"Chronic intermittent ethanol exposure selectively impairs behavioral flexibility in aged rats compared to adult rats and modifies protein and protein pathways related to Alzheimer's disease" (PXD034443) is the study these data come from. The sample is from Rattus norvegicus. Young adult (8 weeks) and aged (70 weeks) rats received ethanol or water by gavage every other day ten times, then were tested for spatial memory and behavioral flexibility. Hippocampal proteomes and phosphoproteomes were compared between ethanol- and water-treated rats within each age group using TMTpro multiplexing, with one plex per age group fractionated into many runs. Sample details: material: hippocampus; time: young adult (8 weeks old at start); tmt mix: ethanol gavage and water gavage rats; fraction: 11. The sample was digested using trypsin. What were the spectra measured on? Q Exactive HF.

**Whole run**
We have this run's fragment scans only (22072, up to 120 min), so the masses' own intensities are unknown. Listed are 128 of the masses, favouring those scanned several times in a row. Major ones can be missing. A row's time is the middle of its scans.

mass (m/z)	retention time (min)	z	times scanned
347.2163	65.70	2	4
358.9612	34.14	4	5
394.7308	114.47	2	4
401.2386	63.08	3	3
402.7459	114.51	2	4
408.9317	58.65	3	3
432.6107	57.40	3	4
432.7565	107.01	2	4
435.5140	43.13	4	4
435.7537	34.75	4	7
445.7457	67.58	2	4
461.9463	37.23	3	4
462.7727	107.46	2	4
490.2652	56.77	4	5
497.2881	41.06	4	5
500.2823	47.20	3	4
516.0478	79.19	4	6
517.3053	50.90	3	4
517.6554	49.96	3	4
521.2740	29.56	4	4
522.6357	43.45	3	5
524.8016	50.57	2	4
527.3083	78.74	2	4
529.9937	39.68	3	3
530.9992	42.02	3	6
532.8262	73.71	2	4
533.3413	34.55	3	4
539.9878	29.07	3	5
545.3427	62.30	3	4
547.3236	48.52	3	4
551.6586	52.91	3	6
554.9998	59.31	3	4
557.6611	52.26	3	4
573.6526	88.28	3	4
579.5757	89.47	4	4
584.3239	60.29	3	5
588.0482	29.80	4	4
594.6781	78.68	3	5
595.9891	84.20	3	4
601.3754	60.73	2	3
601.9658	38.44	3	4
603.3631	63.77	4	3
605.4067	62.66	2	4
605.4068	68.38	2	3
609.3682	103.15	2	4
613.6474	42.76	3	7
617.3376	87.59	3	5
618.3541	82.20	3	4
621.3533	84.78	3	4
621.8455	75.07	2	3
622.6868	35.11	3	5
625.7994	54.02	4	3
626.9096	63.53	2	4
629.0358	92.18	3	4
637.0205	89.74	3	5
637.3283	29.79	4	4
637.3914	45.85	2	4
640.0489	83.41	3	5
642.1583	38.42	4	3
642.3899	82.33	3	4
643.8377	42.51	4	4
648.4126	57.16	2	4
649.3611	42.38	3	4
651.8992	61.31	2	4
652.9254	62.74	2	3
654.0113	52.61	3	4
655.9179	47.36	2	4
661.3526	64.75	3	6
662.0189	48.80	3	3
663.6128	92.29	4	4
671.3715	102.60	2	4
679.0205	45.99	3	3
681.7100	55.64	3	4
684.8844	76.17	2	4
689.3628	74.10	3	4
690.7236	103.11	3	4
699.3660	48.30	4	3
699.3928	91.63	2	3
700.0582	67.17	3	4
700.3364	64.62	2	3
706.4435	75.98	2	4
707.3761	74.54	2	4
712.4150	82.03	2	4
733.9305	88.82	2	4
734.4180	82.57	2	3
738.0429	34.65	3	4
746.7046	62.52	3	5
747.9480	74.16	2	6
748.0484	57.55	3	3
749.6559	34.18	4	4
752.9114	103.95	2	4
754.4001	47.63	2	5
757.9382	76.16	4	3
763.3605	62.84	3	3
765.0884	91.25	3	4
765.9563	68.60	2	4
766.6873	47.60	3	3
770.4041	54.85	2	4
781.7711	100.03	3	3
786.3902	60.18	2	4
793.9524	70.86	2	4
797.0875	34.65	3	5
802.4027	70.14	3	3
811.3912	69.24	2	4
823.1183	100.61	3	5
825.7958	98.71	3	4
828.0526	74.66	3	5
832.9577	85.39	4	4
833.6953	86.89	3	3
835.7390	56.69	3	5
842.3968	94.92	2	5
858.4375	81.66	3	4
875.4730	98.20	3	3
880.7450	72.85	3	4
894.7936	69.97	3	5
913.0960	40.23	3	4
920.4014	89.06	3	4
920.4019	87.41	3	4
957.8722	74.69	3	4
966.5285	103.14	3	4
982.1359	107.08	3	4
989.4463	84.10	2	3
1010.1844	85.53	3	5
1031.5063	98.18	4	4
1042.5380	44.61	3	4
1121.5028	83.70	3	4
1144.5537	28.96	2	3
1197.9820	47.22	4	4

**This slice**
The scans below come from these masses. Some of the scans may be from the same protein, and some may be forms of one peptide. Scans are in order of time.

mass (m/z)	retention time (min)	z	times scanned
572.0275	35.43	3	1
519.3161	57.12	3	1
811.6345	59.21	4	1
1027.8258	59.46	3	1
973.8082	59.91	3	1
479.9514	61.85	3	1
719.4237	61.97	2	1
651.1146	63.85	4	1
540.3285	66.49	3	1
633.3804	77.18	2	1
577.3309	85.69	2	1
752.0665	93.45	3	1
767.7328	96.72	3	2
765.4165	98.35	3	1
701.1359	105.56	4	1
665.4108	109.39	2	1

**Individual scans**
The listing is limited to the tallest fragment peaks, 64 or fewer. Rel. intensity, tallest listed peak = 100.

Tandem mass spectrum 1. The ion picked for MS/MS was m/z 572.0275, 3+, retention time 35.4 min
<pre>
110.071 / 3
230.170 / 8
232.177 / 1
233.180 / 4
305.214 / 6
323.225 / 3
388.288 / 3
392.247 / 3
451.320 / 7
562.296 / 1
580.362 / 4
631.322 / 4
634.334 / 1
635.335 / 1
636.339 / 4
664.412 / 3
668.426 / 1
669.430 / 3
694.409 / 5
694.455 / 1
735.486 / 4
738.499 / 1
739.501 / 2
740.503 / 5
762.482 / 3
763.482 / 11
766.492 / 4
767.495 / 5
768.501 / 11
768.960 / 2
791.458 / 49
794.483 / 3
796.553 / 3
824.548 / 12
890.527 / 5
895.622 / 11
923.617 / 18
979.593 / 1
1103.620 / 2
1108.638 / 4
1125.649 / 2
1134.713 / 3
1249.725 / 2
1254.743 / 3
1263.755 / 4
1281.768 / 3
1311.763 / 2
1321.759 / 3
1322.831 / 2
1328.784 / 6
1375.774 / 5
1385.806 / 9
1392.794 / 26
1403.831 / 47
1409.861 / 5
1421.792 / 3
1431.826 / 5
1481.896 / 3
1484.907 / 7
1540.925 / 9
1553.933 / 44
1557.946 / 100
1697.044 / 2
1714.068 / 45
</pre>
Proposed peptide: [TMTpro]-SK[TMTpro]VPNEK[TMTpro] (0.99)
From: ADP-ribose pyrophosphatase, mitochondrial (Nudt9, Q5XIG0)
Annotation:
451.320,y1
580.362,y2
694.409,y3
791.458,y4
890.527,y5
1322.831,y6
392.247,b1
824.548,b2
923.617,b3
1134.713,b5
1263.755,b6
796.553,a2
895.622,a3
1714.068,parent
305.214,cleaved tag

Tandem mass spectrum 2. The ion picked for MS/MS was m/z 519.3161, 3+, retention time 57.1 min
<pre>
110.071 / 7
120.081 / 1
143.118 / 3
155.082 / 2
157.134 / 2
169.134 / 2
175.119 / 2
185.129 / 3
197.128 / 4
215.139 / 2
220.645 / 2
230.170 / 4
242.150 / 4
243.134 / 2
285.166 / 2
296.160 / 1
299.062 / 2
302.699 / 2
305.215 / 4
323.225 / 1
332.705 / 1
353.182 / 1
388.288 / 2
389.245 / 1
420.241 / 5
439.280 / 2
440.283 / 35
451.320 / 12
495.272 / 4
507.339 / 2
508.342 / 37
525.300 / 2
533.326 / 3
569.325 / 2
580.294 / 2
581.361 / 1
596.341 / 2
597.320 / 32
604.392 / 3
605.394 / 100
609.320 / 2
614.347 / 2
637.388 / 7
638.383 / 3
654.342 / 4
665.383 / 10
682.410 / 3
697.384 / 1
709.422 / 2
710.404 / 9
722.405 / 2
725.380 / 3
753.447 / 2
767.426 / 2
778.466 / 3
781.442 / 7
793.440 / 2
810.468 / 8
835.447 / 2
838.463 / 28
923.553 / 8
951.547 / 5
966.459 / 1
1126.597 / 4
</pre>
Proposed peptide: [TMTpro]-YELAGLPGK[TMTpro] (0.99)
From: Metabotropic glycine receptor (Gpr158, D4A6L0)
Annotation:
451.320,y1
508.342,y2
605.394,y3
597.320,b2
710.404,b3
781.442,b4
838.463,b5
951.547,b6
440.283,a1
569.325,a2
682.410,a3
753.447,a4
810.468,a5
923.553,a6
778.466,parent++
155.082,int. PG
157.134,int. LA-CO
185.129,int. LA
215.139,int. EL-CO
242.150,int. LAG
243.134,int. EL
305.215,cleaved tag

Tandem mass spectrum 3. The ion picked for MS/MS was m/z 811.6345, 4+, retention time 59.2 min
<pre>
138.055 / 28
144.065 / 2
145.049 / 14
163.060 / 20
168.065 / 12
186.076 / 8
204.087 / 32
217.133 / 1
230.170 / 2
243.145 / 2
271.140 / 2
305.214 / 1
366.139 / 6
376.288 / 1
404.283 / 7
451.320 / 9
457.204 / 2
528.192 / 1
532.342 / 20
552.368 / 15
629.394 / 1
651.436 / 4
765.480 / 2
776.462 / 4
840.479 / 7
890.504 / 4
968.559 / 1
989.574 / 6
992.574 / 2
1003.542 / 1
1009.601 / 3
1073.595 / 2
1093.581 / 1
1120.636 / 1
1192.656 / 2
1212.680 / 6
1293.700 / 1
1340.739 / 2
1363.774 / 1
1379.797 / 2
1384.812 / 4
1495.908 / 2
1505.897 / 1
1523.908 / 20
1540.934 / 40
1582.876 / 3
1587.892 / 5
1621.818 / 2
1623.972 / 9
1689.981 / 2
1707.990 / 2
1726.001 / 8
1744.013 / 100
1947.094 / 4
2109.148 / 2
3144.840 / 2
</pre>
Proposed peptide: [TMTpro]-VQPFN[Glycan:HexNAc2Hex8]VTK[TMTpro] (0.90)
From: Lysosome-associated membrane glycoprotein 2 (Lamp2, P17046)
Annotation:
451.320,y1
552.368,y2
651.436,y3
765.480,y4
1009.601,y6
404.283,b1
532.342,b2
629.394,b3
776.462,b4
890.504,b5
989.574,b6
992.574,y6-NH3
1120.636,y7-NH3
1073.595,b7-NH3
376.288,a1
138.055,oxonium HexNAc fragment
144.065,oxonium HexNAc fragment
168.065,oxonium HexNAc-2H2O
186.076,oxonium HexNAc-H2O
204.087,oxonium HexNAc
366.139,oxonium HexHexNAc
528.192,oxonium Hex2HexNAc
1540.934,Y0
1744.013,Y1
1947.094,Y2
2109.148,Y3
305.214,cleaved tag

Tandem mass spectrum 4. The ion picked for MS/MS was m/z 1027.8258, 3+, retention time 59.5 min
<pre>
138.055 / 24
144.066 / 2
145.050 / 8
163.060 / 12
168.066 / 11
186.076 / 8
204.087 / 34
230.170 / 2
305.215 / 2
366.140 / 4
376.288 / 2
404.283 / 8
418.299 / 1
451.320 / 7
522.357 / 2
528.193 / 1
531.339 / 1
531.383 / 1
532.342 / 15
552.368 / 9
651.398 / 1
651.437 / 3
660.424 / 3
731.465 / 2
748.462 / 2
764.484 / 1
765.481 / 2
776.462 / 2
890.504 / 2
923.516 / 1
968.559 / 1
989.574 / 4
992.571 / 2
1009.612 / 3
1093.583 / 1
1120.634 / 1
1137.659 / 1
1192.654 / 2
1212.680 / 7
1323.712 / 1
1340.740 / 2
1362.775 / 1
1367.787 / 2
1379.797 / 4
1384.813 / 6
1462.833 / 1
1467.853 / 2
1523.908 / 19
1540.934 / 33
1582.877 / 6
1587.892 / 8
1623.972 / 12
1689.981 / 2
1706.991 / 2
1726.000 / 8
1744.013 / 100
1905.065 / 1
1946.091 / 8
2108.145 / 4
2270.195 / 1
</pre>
Proposed peptide: [TMTpro]-VQPFN[Glycan:HexNAc2Hex7]VTK[TMTpro] (0.90)
From: Lysosome-associated membrane glycoprotein 2 (Lamp2, P17046)
Annotation:
451.320,y1
552.368,y2
651.437,y3
765.481,y4
1137.659,y7
404.283,b1
532.342,b2
776.462,b4
890.504,b5
989.574,b6
992.571,y6-NH3
1120.634,y7-NH3
376.288,a1
138.055,oxonium HexNAc fragment
144.066,oxonium HexNAc fragment
168.066,oxonium HexNAc-2H2O
186.076,oxonium HexNAc-H2O
204.087,oxonium HexNAc
366.140,oxonium HexHexNAc
528.193,oxonium Hex2HexNAc
1540.934,Y0
1744.013,Y1
305.215,cleaved tag

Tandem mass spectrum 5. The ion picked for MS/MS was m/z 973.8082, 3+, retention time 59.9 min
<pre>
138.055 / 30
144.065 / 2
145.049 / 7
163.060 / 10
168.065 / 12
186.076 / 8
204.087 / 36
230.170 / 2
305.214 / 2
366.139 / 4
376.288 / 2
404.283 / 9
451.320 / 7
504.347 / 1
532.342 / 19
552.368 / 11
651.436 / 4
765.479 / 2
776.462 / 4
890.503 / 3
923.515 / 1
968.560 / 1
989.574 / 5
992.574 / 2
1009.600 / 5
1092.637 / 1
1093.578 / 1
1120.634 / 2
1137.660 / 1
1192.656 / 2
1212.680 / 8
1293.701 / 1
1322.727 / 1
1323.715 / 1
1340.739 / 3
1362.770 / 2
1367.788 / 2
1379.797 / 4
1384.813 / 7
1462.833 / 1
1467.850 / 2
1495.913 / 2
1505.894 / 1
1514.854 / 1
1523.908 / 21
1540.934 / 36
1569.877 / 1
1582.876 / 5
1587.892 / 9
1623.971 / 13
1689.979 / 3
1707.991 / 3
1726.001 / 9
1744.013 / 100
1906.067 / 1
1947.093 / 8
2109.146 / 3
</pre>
Proposed peptide: [TMTpro]-VQPFN[Glycan:HexNAc2Hex6]VTK[TMTpro] (0.90)
From: Lysosome-associated membrane glycoprotein 2 (Lamp2, P17046)
Annotation:
451.320,y1
552.368,y2
651.436,y3
765.479,y4
1009.600,y6
1137.660,y7
404.283,b1
532.342,b2
776.462,b4
890.503,b5
989.574,b6
992.574,y6-NH3
1120.634,y7-NH3
376.288,a1
504.347,a2
138.055,oxonium HexNAc fragment
144.065,oxonium HexNAc fragment
168.065,oxonium HexNAc-2H2O
186.076,oxonium HexNAc-H2O
204.087,oxonium HexNAc
366.139,oxonium HexHexNAc
1540.934,Y0
1744.013,Y1
1947.093,Y2
2109.146,Y3
305.214,cleaved tag

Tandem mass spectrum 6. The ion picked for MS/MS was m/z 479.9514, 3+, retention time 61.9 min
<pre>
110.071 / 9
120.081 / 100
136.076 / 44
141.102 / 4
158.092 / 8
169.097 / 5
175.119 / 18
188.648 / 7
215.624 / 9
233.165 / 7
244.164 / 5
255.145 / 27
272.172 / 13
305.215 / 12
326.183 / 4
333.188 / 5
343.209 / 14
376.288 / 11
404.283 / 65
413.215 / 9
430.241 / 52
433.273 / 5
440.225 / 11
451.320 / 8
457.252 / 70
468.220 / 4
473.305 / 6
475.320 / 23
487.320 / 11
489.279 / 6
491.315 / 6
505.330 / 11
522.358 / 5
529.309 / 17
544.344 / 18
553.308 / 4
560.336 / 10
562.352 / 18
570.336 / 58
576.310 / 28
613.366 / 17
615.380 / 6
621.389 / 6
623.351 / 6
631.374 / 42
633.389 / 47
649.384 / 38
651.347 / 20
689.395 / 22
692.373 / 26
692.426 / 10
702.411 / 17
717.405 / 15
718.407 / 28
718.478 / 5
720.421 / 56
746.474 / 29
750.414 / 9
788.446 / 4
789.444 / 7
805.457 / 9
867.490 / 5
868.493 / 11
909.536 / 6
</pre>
Proposed peptide: [TMTpro]-VTQLYVPASR (0.99)
From: Ubiquitin-protein ligase E3C (Ube3c, D3ZHB7)
Annotation:
175.119,y1
333.188,y3
430.241,y4
215.624,y4++
529.309,y5
692.373,y6
805.457,y7
404.283,b1
505.330,b2
633.389,b3
746.474,b4
909.536,b5
158.092,y1-NH3
413.215,y4-NH3
487.320,b2-H2O
615.380,b3-H2O
376.288,a1
718.478,a4
136.076,Imm-Y
305.215,cleaved tag
Another precursor seems to contribute: [TMTpro]-VASSAFLNAPR/3 at m/z 479.61, with y2 272.172, y3 343.209, y4 457.252, b2 475.320, b3 562.352, y5 570.336, b4 649.384, y6 717.405, b5 720.421, y7 788.446, b6 867.490

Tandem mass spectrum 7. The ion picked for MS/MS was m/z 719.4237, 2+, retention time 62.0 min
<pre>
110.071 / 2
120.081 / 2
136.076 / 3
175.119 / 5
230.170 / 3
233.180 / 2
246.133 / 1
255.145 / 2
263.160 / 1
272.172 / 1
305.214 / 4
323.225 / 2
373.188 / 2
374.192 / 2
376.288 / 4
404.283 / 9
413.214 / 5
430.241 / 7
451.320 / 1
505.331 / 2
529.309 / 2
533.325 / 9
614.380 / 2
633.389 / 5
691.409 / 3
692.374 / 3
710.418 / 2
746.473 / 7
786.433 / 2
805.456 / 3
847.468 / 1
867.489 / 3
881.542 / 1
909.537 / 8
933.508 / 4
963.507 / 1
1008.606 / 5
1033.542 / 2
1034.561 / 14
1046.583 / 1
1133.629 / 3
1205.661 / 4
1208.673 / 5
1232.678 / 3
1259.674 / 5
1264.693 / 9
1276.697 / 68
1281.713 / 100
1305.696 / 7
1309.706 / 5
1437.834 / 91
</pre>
The same neutral mass as scan 6, at another charge and at about the same time. Shared peaks include scan 6's b3, b4, b5, y1, y4, y5, y6 and y7.
Proposed peptide: [TMTpro]-VTQLYVPASR (0.99)
From: Ubiquitin-protein ligase E3C (Ube3c, D3ZHB7)
Annotation:
175.119,y1
430.241,y4
529.309,y5
692.374,y6
805.456,y7
933.508,y8
1034.561,y9
404.283,b1
505.331,b2
633.389,b3
746.473,b4
909.537,b5
1008.606,b6
413.214,y4-NH3
376.288,a1
881.542,a5
710.418,parent-H2O++
1437.834,parent
136.076,Imm-Y
305.214,cleaved tag

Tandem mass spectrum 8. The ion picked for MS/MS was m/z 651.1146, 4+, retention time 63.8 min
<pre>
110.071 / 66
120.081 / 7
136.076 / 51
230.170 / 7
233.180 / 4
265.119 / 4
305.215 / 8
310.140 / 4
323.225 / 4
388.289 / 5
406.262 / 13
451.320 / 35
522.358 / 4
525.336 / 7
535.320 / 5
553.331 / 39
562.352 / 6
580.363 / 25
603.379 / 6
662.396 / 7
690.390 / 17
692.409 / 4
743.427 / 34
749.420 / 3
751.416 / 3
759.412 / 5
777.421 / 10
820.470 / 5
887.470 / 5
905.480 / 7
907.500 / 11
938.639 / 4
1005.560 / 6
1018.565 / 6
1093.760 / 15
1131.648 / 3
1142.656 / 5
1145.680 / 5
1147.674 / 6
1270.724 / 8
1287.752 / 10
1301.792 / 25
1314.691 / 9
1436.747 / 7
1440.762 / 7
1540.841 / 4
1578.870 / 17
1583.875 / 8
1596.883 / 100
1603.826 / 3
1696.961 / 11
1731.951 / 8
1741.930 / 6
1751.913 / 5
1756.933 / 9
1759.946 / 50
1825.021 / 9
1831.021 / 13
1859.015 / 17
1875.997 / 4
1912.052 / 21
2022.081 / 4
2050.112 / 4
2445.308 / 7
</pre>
Proposed peptide: [TMTpro]-TFHSQLLRPPDYVYEK[TMTpro] (0.99)
From: Transmembrane protein 132B (Tmem132b, A0A0G2K3D9)
Annotation:
451.320,y1
580.363,y2
743.427,y3
1005.560,y5
1314.691,y8
1583.875,y10
1696.961,y11
1825.021,y12
1912.052,y13
406.262,b1
553.331,b2
690.390,b3
777.421,b4
905.480,b5
1018.565,b6
1131.648,b7
1287.752,b8
1596.883,b11
1759.946,b12
1859.015,b13
2022.081,b14
562.352,y2-H2O
535.320,b2-H2O
759.412,b4-H2O
887.470,b5-H2O
1270.724,b8-NH3
1578.870,b11-H2O
1741.930,b12-H2O
525.336,a2
662.396,a3
1731.951,a12
1831.021,a13
310.140,int. PPD
110.071,Imm-H
120.081,Imm-F
136.076,Imm-Y
305.215,cleaved tag

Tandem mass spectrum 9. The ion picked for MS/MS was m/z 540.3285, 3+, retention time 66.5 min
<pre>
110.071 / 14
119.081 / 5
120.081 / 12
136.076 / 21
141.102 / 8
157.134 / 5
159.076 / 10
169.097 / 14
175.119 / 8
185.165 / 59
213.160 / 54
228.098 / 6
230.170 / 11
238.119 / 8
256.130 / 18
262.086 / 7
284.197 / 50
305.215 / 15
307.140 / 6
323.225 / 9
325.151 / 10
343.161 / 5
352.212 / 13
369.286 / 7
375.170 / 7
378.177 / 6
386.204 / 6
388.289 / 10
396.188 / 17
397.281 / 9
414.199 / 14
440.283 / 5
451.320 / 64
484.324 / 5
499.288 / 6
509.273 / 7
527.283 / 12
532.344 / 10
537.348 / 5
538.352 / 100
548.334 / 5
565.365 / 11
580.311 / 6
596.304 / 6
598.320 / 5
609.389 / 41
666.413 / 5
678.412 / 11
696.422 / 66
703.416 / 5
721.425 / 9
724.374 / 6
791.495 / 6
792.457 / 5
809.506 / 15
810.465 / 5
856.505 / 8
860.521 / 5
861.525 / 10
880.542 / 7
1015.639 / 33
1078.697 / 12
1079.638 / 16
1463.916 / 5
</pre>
Proposed peptide: IVALPASSALSASK[TMTpro] (0.99)
From: Metabotropic glycine receptor (Gpr158, D4A6L0)
Annotation:
451.320,y1
538.352,y2
609.389,y3
696.422,y4
809.506,y5
880.542,y6
213.160,b2
284.197,b3
397.281,b4
565.365,b6
810.465,b9
678.412,y4-H2O
791.495,y5-H2O
721.425,b8-H2O
792.457,b9-H2O
185.165,a2
369.286,a4
141.102,int. PA-CO
159.076,int. AS
169.097,int. PA
238.119,int. PAS-H2O
256.130,int. PAS
343.161,int. PASS
414.199,int. PASSA
527.283,int. PASSAL
305.215,cleaved tag

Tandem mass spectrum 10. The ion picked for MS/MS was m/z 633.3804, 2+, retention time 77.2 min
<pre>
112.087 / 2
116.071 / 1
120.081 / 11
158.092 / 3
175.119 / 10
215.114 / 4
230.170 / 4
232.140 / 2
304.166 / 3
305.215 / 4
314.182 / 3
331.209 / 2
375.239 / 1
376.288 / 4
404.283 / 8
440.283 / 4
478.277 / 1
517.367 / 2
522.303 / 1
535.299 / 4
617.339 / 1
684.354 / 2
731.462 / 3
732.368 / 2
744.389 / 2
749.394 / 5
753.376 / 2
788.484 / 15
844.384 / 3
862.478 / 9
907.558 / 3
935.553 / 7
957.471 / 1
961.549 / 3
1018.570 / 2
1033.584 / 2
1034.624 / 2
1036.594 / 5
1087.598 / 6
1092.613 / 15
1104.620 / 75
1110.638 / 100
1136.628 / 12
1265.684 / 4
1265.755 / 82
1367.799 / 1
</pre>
Proposed peptide: [TMTpro]-VLDVGFVGR (0.99)
From: Uncharacterized protein RGD1309188_predicted (Timm29, A6JNT6)
Annotation:
175.119,y1
232.140,y2
331.209,y3
478.277,y4
535.299,y5
749.394,y7
862.478,y8
404.283,b1
517.367,b2
731.462,b4
788.484,b5
935.553,b6
1034.624,b7
158.092,y1-NH3
215.114,y2-NH3
314.182,y3-NH3
617.339,y6-NH3
732.368,y7-NH3
376.288,a1
907.558,a6
1265.755,parent
304.166,int. VGF
112.087,Imm-R-NH3
120.081,Imm-F
305.215,cleaved tag

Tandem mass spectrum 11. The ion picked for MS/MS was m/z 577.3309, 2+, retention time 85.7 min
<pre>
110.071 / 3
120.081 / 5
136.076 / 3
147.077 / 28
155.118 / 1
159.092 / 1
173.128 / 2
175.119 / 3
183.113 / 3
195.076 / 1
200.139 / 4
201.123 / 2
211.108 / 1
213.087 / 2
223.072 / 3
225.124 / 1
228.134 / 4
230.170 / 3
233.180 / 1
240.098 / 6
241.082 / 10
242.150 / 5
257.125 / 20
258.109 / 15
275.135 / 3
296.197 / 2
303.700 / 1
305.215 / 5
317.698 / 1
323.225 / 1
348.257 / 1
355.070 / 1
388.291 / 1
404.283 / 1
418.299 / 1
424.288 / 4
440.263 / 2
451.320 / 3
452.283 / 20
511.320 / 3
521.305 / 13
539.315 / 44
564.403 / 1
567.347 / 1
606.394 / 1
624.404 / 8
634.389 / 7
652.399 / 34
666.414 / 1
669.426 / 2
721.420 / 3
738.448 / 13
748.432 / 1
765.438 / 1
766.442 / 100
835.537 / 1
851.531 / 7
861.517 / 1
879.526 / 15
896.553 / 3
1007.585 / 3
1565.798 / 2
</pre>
Proposed peptide: [TMTpro]-FSLNLQQ (0.99)
From: Polypeptide N-acetylgalactosaminyltransferase (Galnt2, D3ZFD2)
Annotation:
147.077,y1
275.135,y2
452.283,b1
539.315,b2
652.399,b3
766.442,b4
879.526,b5
1007.585,b6
257.125,y2-H2O
258.109,y2-NH3
521.305,b2-H2O
634.389,b3-H2O
748.432,b4-H2O
861.517,b5-H2O
424.288,a1
511.320,a2
624.404,a3
738.448,a4
851.531,a5
173.128,int. SL-CO
183.113,int. SL-H2O
200.139,int. LN-CO
201.123,int. SL
228.134,int. LN
242.150,int. LQ
120.081,Imm-F
305.215,cleaved tag

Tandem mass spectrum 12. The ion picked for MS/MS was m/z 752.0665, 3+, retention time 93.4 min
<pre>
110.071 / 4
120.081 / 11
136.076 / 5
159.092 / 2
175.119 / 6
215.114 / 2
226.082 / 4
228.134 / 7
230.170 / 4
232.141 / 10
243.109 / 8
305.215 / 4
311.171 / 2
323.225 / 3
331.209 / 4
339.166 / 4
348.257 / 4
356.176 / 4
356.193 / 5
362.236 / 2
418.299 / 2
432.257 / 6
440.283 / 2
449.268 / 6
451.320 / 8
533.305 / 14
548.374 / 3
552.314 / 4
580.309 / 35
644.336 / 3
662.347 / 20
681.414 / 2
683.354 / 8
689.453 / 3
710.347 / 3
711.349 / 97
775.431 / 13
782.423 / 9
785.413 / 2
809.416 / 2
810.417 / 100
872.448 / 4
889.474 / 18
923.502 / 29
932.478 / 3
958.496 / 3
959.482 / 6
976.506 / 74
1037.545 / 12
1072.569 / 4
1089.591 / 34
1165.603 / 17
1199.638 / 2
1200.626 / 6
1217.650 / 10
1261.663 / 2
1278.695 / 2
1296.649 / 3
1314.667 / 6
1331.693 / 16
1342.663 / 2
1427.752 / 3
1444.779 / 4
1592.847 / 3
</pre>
Proposed peptide: [TMTpro]-GSMMVLNQLSNLETTVGR (0.99)
From: VWFA and cache domain-containing protein 1 (Cachd1, A0A8I6A388)
Annotation:
175.119,y1
232.141,y2
331.209,y3
432.257,y4
533.305,y5
662.347,y6
775.431,y7
889.474,y8
976.506,y9
1089.591,y10
1217.650,y11
1331.693,y12
1444.779,y13
362.236,b1
449.268,b2
580.309,b3
711.349,b4
810.417,b5
923.502,b6
1037.545,b7
1165.603,b8
1278.695,b9
1592.847,b12
215.114,y2-NH3
644.336,y6-H2O
872.448,y8-NH3
958.496,y9-H2O
959.482,y9-NH3
1072.569,y10-NH3
1199.638,y11-H2O
1200.626,y11-NH3
1314.667,y12-NH3
1427.752,y13-NH3
1261.663,b9-NH3
552.314,a3
683.354,a4
782.423,a5
228.134,int. LN
243.109,int. NQ
356.193,int. LNQ
305.215,cleaved tag

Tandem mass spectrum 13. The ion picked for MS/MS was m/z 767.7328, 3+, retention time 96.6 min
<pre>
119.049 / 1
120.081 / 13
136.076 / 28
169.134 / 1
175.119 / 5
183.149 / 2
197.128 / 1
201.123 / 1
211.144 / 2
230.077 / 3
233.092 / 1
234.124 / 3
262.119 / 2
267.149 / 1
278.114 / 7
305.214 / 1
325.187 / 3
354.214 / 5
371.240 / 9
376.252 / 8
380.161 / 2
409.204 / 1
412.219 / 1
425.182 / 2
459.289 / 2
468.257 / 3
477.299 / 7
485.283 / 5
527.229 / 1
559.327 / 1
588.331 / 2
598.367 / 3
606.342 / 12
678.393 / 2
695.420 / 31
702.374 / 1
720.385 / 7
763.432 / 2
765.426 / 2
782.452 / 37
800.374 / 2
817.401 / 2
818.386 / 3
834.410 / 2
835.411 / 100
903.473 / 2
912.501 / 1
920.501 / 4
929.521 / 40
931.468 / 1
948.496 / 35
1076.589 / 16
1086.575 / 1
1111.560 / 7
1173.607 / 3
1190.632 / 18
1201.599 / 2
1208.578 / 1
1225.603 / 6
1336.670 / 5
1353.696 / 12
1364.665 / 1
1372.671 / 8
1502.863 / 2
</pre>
Proposed peptide: [TMTpro]-ATENDIYNFFSPLNPVR (0.99)
From: Heterogeneous nuclear ribonucleoprotein F (Hnrnpf, Q794E4) (or a close relative)
Annotation:
175.119,y1
371.240,y3
485.283,y4
598.367,y5
695.420,y6
782.452,y7
929.521,y8
1076.589,y9
1190.632,y10
1353.696,y11
376.252,b1
477.299,b2
606.342,b3
720.385,b4
835.411,b5
948.496,b6
1111.560,b7
1225.603,b8
1372.671,b9
354.214,y3-NH3
468.257,y4-NH3
678.393,y6-NH3
765.426,y7-NH3
912.501,y8-NH3
1173.607,y10-NH3
1336.670,y11-NH3
459.289,b2-H2O
588.331,b3-H2O
702.374,b4-H2O
817.401,b5-H2O
818.386,b5-NH3
931.468,b6-NH3
1208.578,b8-NH3
920.501,a6
169.134,int. PV-CO
183.149,int. PL-CO
197.128,int. PV
211.144,int. PL
230.077,int. ND
234.124,int. NF-CO
262.119,int. NF
278.114,int. YN
325.187,int. PLN
412.219,int. SPLN
425.182,int. YNF
120.081,Imm-F
136.076,Imm-Y
305.214,cleaved tag

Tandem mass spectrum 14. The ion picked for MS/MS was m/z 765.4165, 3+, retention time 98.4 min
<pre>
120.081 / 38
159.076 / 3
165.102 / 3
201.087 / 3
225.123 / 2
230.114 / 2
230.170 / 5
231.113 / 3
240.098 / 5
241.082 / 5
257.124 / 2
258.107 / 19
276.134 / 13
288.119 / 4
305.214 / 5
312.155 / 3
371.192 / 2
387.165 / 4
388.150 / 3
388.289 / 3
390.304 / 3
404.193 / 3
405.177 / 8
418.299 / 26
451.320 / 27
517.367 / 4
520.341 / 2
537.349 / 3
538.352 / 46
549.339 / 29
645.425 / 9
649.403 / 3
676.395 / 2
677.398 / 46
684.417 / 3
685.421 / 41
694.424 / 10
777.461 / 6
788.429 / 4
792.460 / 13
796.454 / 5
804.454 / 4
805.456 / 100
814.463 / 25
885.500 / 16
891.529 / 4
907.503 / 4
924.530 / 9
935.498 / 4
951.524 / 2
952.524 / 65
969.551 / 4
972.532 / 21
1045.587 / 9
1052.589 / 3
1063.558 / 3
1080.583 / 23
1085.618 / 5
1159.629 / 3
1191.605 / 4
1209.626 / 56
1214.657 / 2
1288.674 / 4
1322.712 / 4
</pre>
Proposed peptide: [TMTpro]-IMQQFQELSAEFSK[TMTpro] (0.99)
From: SMCR8-C9orf72 complex subunit (Smcr8, D3ZJR6)
Annotation:
451.320,y1
538.352,y2
685.421,y3
814.463,y4
885.500,y5
972.532,y6
1085.618,y7
1214.657,y8
418.299,b1
549.339,b2
677.398,b3
805.456,b4
952.524,b5
1080.583,b6
1209.626,b7
1322.712,b8
520.341,y2-H2O
796.454,y4-H2O
788.429,b4-NH3
935.498,b5-NH3
1063.558,b6-NH3
1191.605,b7-H2O
390.304,a1
649.403,a3
777.461,a4
924.530,a5
1052.589,a6
159.076,int. SA
201.087,int. AE
230.114,int. QE-CO
240.098,int. QE-H2O
257.124,int. QQ
258.107,int. QE
276.134,int. QF
288.119,int. SAE
371.192,int. QEL
387.165,int. FQE-H2O
404.193,int. QQF
405.177,int. FQE
120.081,Imm-F
305.214,cleaved tag

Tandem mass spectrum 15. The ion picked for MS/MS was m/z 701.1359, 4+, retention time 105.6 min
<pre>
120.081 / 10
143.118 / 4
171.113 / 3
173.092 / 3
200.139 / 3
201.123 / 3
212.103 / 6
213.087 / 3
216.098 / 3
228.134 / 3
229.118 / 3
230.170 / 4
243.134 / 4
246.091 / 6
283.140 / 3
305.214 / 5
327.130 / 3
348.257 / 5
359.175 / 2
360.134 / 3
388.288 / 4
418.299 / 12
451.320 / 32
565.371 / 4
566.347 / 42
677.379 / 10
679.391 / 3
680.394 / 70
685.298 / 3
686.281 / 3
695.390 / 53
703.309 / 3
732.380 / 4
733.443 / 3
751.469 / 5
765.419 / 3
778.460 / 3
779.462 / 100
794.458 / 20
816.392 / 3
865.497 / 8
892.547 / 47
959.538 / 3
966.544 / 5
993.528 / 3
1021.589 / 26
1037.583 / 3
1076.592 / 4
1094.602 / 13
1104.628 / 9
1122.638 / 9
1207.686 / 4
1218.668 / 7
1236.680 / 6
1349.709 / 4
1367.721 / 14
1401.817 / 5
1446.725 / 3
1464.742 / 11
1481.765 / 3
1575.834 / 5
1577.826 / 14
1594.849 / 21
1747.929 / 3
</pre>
Proposed peptide: [TMTpro]-IFDVIETNMNLIGATAVEDK[TMTpro] (0.99)
From: Phospholipid-transporting ATPase (Atp11c, D3ZFC5)
Annotation:
451.320,y1
566.347,y2
695.390,y3
794.458,y4
865.497,y5
966.544,y6
1037.583,y7
1094.602,y8
1207.686,y9
418.299,b1
565.371,b2
680.394,b3
779.462,b4
892.547,b5
1021.589,b6
1122.638,b7
1236.680,b8
1367.721,b9
1481.765,b10
1594.849,b11
677.379,y3-H2O
1076.592,y8-H2O
1104.628,b7-H2O
1218.668,b8-H2O
1349.709,b9-H2O
1464.742,b10-NH3
1577.826,b11-NH3
1747.929,b13-NH3
751.469,a4
143.118,int. IG-CO
171.113,int. IG
173.092,int. AT
200.139,int. NL-CO
201.123,int. VE-CO
216.098,int. TN
228.134,int. NL
229.118,int. VE
243.134,int. IE
246.091,int. NM
359.175,int. MNL
360.134,int. NMN
120.081,Imm-F
305.214,cleaved tag

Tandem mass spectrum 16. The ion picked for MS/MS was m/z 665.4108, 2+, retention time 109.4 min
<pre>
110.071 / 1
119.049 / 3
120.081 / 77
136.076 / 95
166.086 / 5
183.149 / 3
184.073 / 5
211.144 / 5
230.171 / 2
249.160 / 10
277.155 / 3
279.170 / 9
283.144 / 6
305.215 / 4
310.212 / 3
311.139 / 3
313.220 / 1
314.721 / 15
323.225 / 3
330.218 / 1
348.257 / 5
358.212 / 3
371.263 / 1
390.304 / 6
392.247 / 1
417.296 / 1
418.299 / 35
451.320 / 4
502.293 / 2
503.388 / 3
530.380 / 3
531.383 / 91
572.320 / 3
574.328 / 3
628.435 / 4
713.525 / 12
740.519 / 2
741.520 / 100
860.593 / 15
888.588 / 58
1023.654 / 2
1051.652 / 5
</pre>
Proposed peptide: [TMTpro]-IIPLFYLF (0.99)
From: Ubiquitin-protein ligase E3C (Ube3c, D3ZHB7)
Annotation:
166.086,y1
279.170,y2
418.299,b1
531.383,b2
628.435,b3
741.520,b4
888.588,b5
1051.652,b6
390.304,a1
503.388,a2
713.525,a4
860.593,a5
1023.654,a6
183.149,int. IP-CO
211.144,int. IP
249.160,int. YL-CO
277.155,int. YL
283.144,int. FY-CO
311.139,int. FY
358.212,int. PLF
120.081,Imm-F
136.076,Imm-Y
305.215,cleaved tag

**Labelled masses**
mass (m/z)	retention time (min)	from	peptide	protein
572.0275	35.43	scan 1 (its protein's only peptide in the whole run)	[TMTpro]-SK[TMTpro]VPNEK[TMTpro]	Nudt9 (rests on one peptide)
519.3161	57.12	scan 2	[TMTpro]-YELAGLPGK[TMTpro]	Gpr158
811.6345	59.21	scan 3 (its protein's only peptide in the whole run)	[TMTpro]-VQPFN[Glycan:HexNAc2Hex8]VTK[TMTpro]	Lamp2 (rests on one peptide)
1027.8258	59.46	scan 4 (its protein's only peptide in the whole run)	[TMTpro]-VQPFN[Glycan:HexNAc2Hex7]VTK[TMTpro]	Lamp2 (rests on one peptide)
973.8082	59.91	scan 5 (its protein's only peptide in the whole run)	[TMTpro]-VQPFN[Glycan:HexNAc2Hex6]VTK[TMTpro]	Lamp2 (rests on one peptide)
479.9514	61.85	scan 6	[TMTpro]-VTQLYVPASR	Ube3c
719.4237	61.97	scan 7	[TMTpro]-VTQLYVPASR	Ube3c
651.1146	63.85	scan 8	[TMTpro]-TFHSQLLRPPDYVYEK[TMTpro]	Tmem132b
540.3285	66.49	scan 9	IVALPASSALSASK[TMTpro]	Gpr158
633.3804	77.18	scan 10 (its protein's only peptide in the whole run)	[TMTpro]-VLDVGFVGR	Timm29 (rests on one peptide)
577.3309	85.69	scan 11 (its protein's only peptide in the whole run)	[TMTpro]-FSLNLQQ	Galnt2 (rests on one peptide)
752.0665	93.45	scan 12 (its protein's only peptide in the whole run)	[TMTpro]-GSMMVLNQLSNLETTVGR	Cachd1 (rests on one peptide)
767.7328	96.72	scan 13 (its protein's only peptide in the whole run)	[TMTpro]-ATENDIYNFFSPLNPVR	Hnrnpf (or a close relative) (rests on one peptide)
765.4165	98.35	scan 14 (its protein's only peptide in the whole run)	[TMTpro]-IMQQFQELSAEFSK[TMTpro]	Smcr8 (rests on one peptide)
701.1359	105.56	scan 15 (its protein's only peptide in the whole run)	[TMTpro]-IFDVIETNMNLIGATAVEDK[TMTpro]	Atp11c (rests on one peptide)
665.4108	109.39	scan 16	[TMTpro]-IIPLFYLF	Ube3c

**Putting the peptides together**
- Scans 2 and 9: 2 peptides of Metabotropic glycine receptor (Gpr158, D4A6L0). These scans cover residues 103-111 and 1183-1196 of its 1202 residues.
- Scans 6, 7 and 16: 2 peptides of Ubiquitin-protein ligase E3C (Ube3c, D3ZHB7). These scans cover residues 496-503 and 639-648 of its 1083 residues.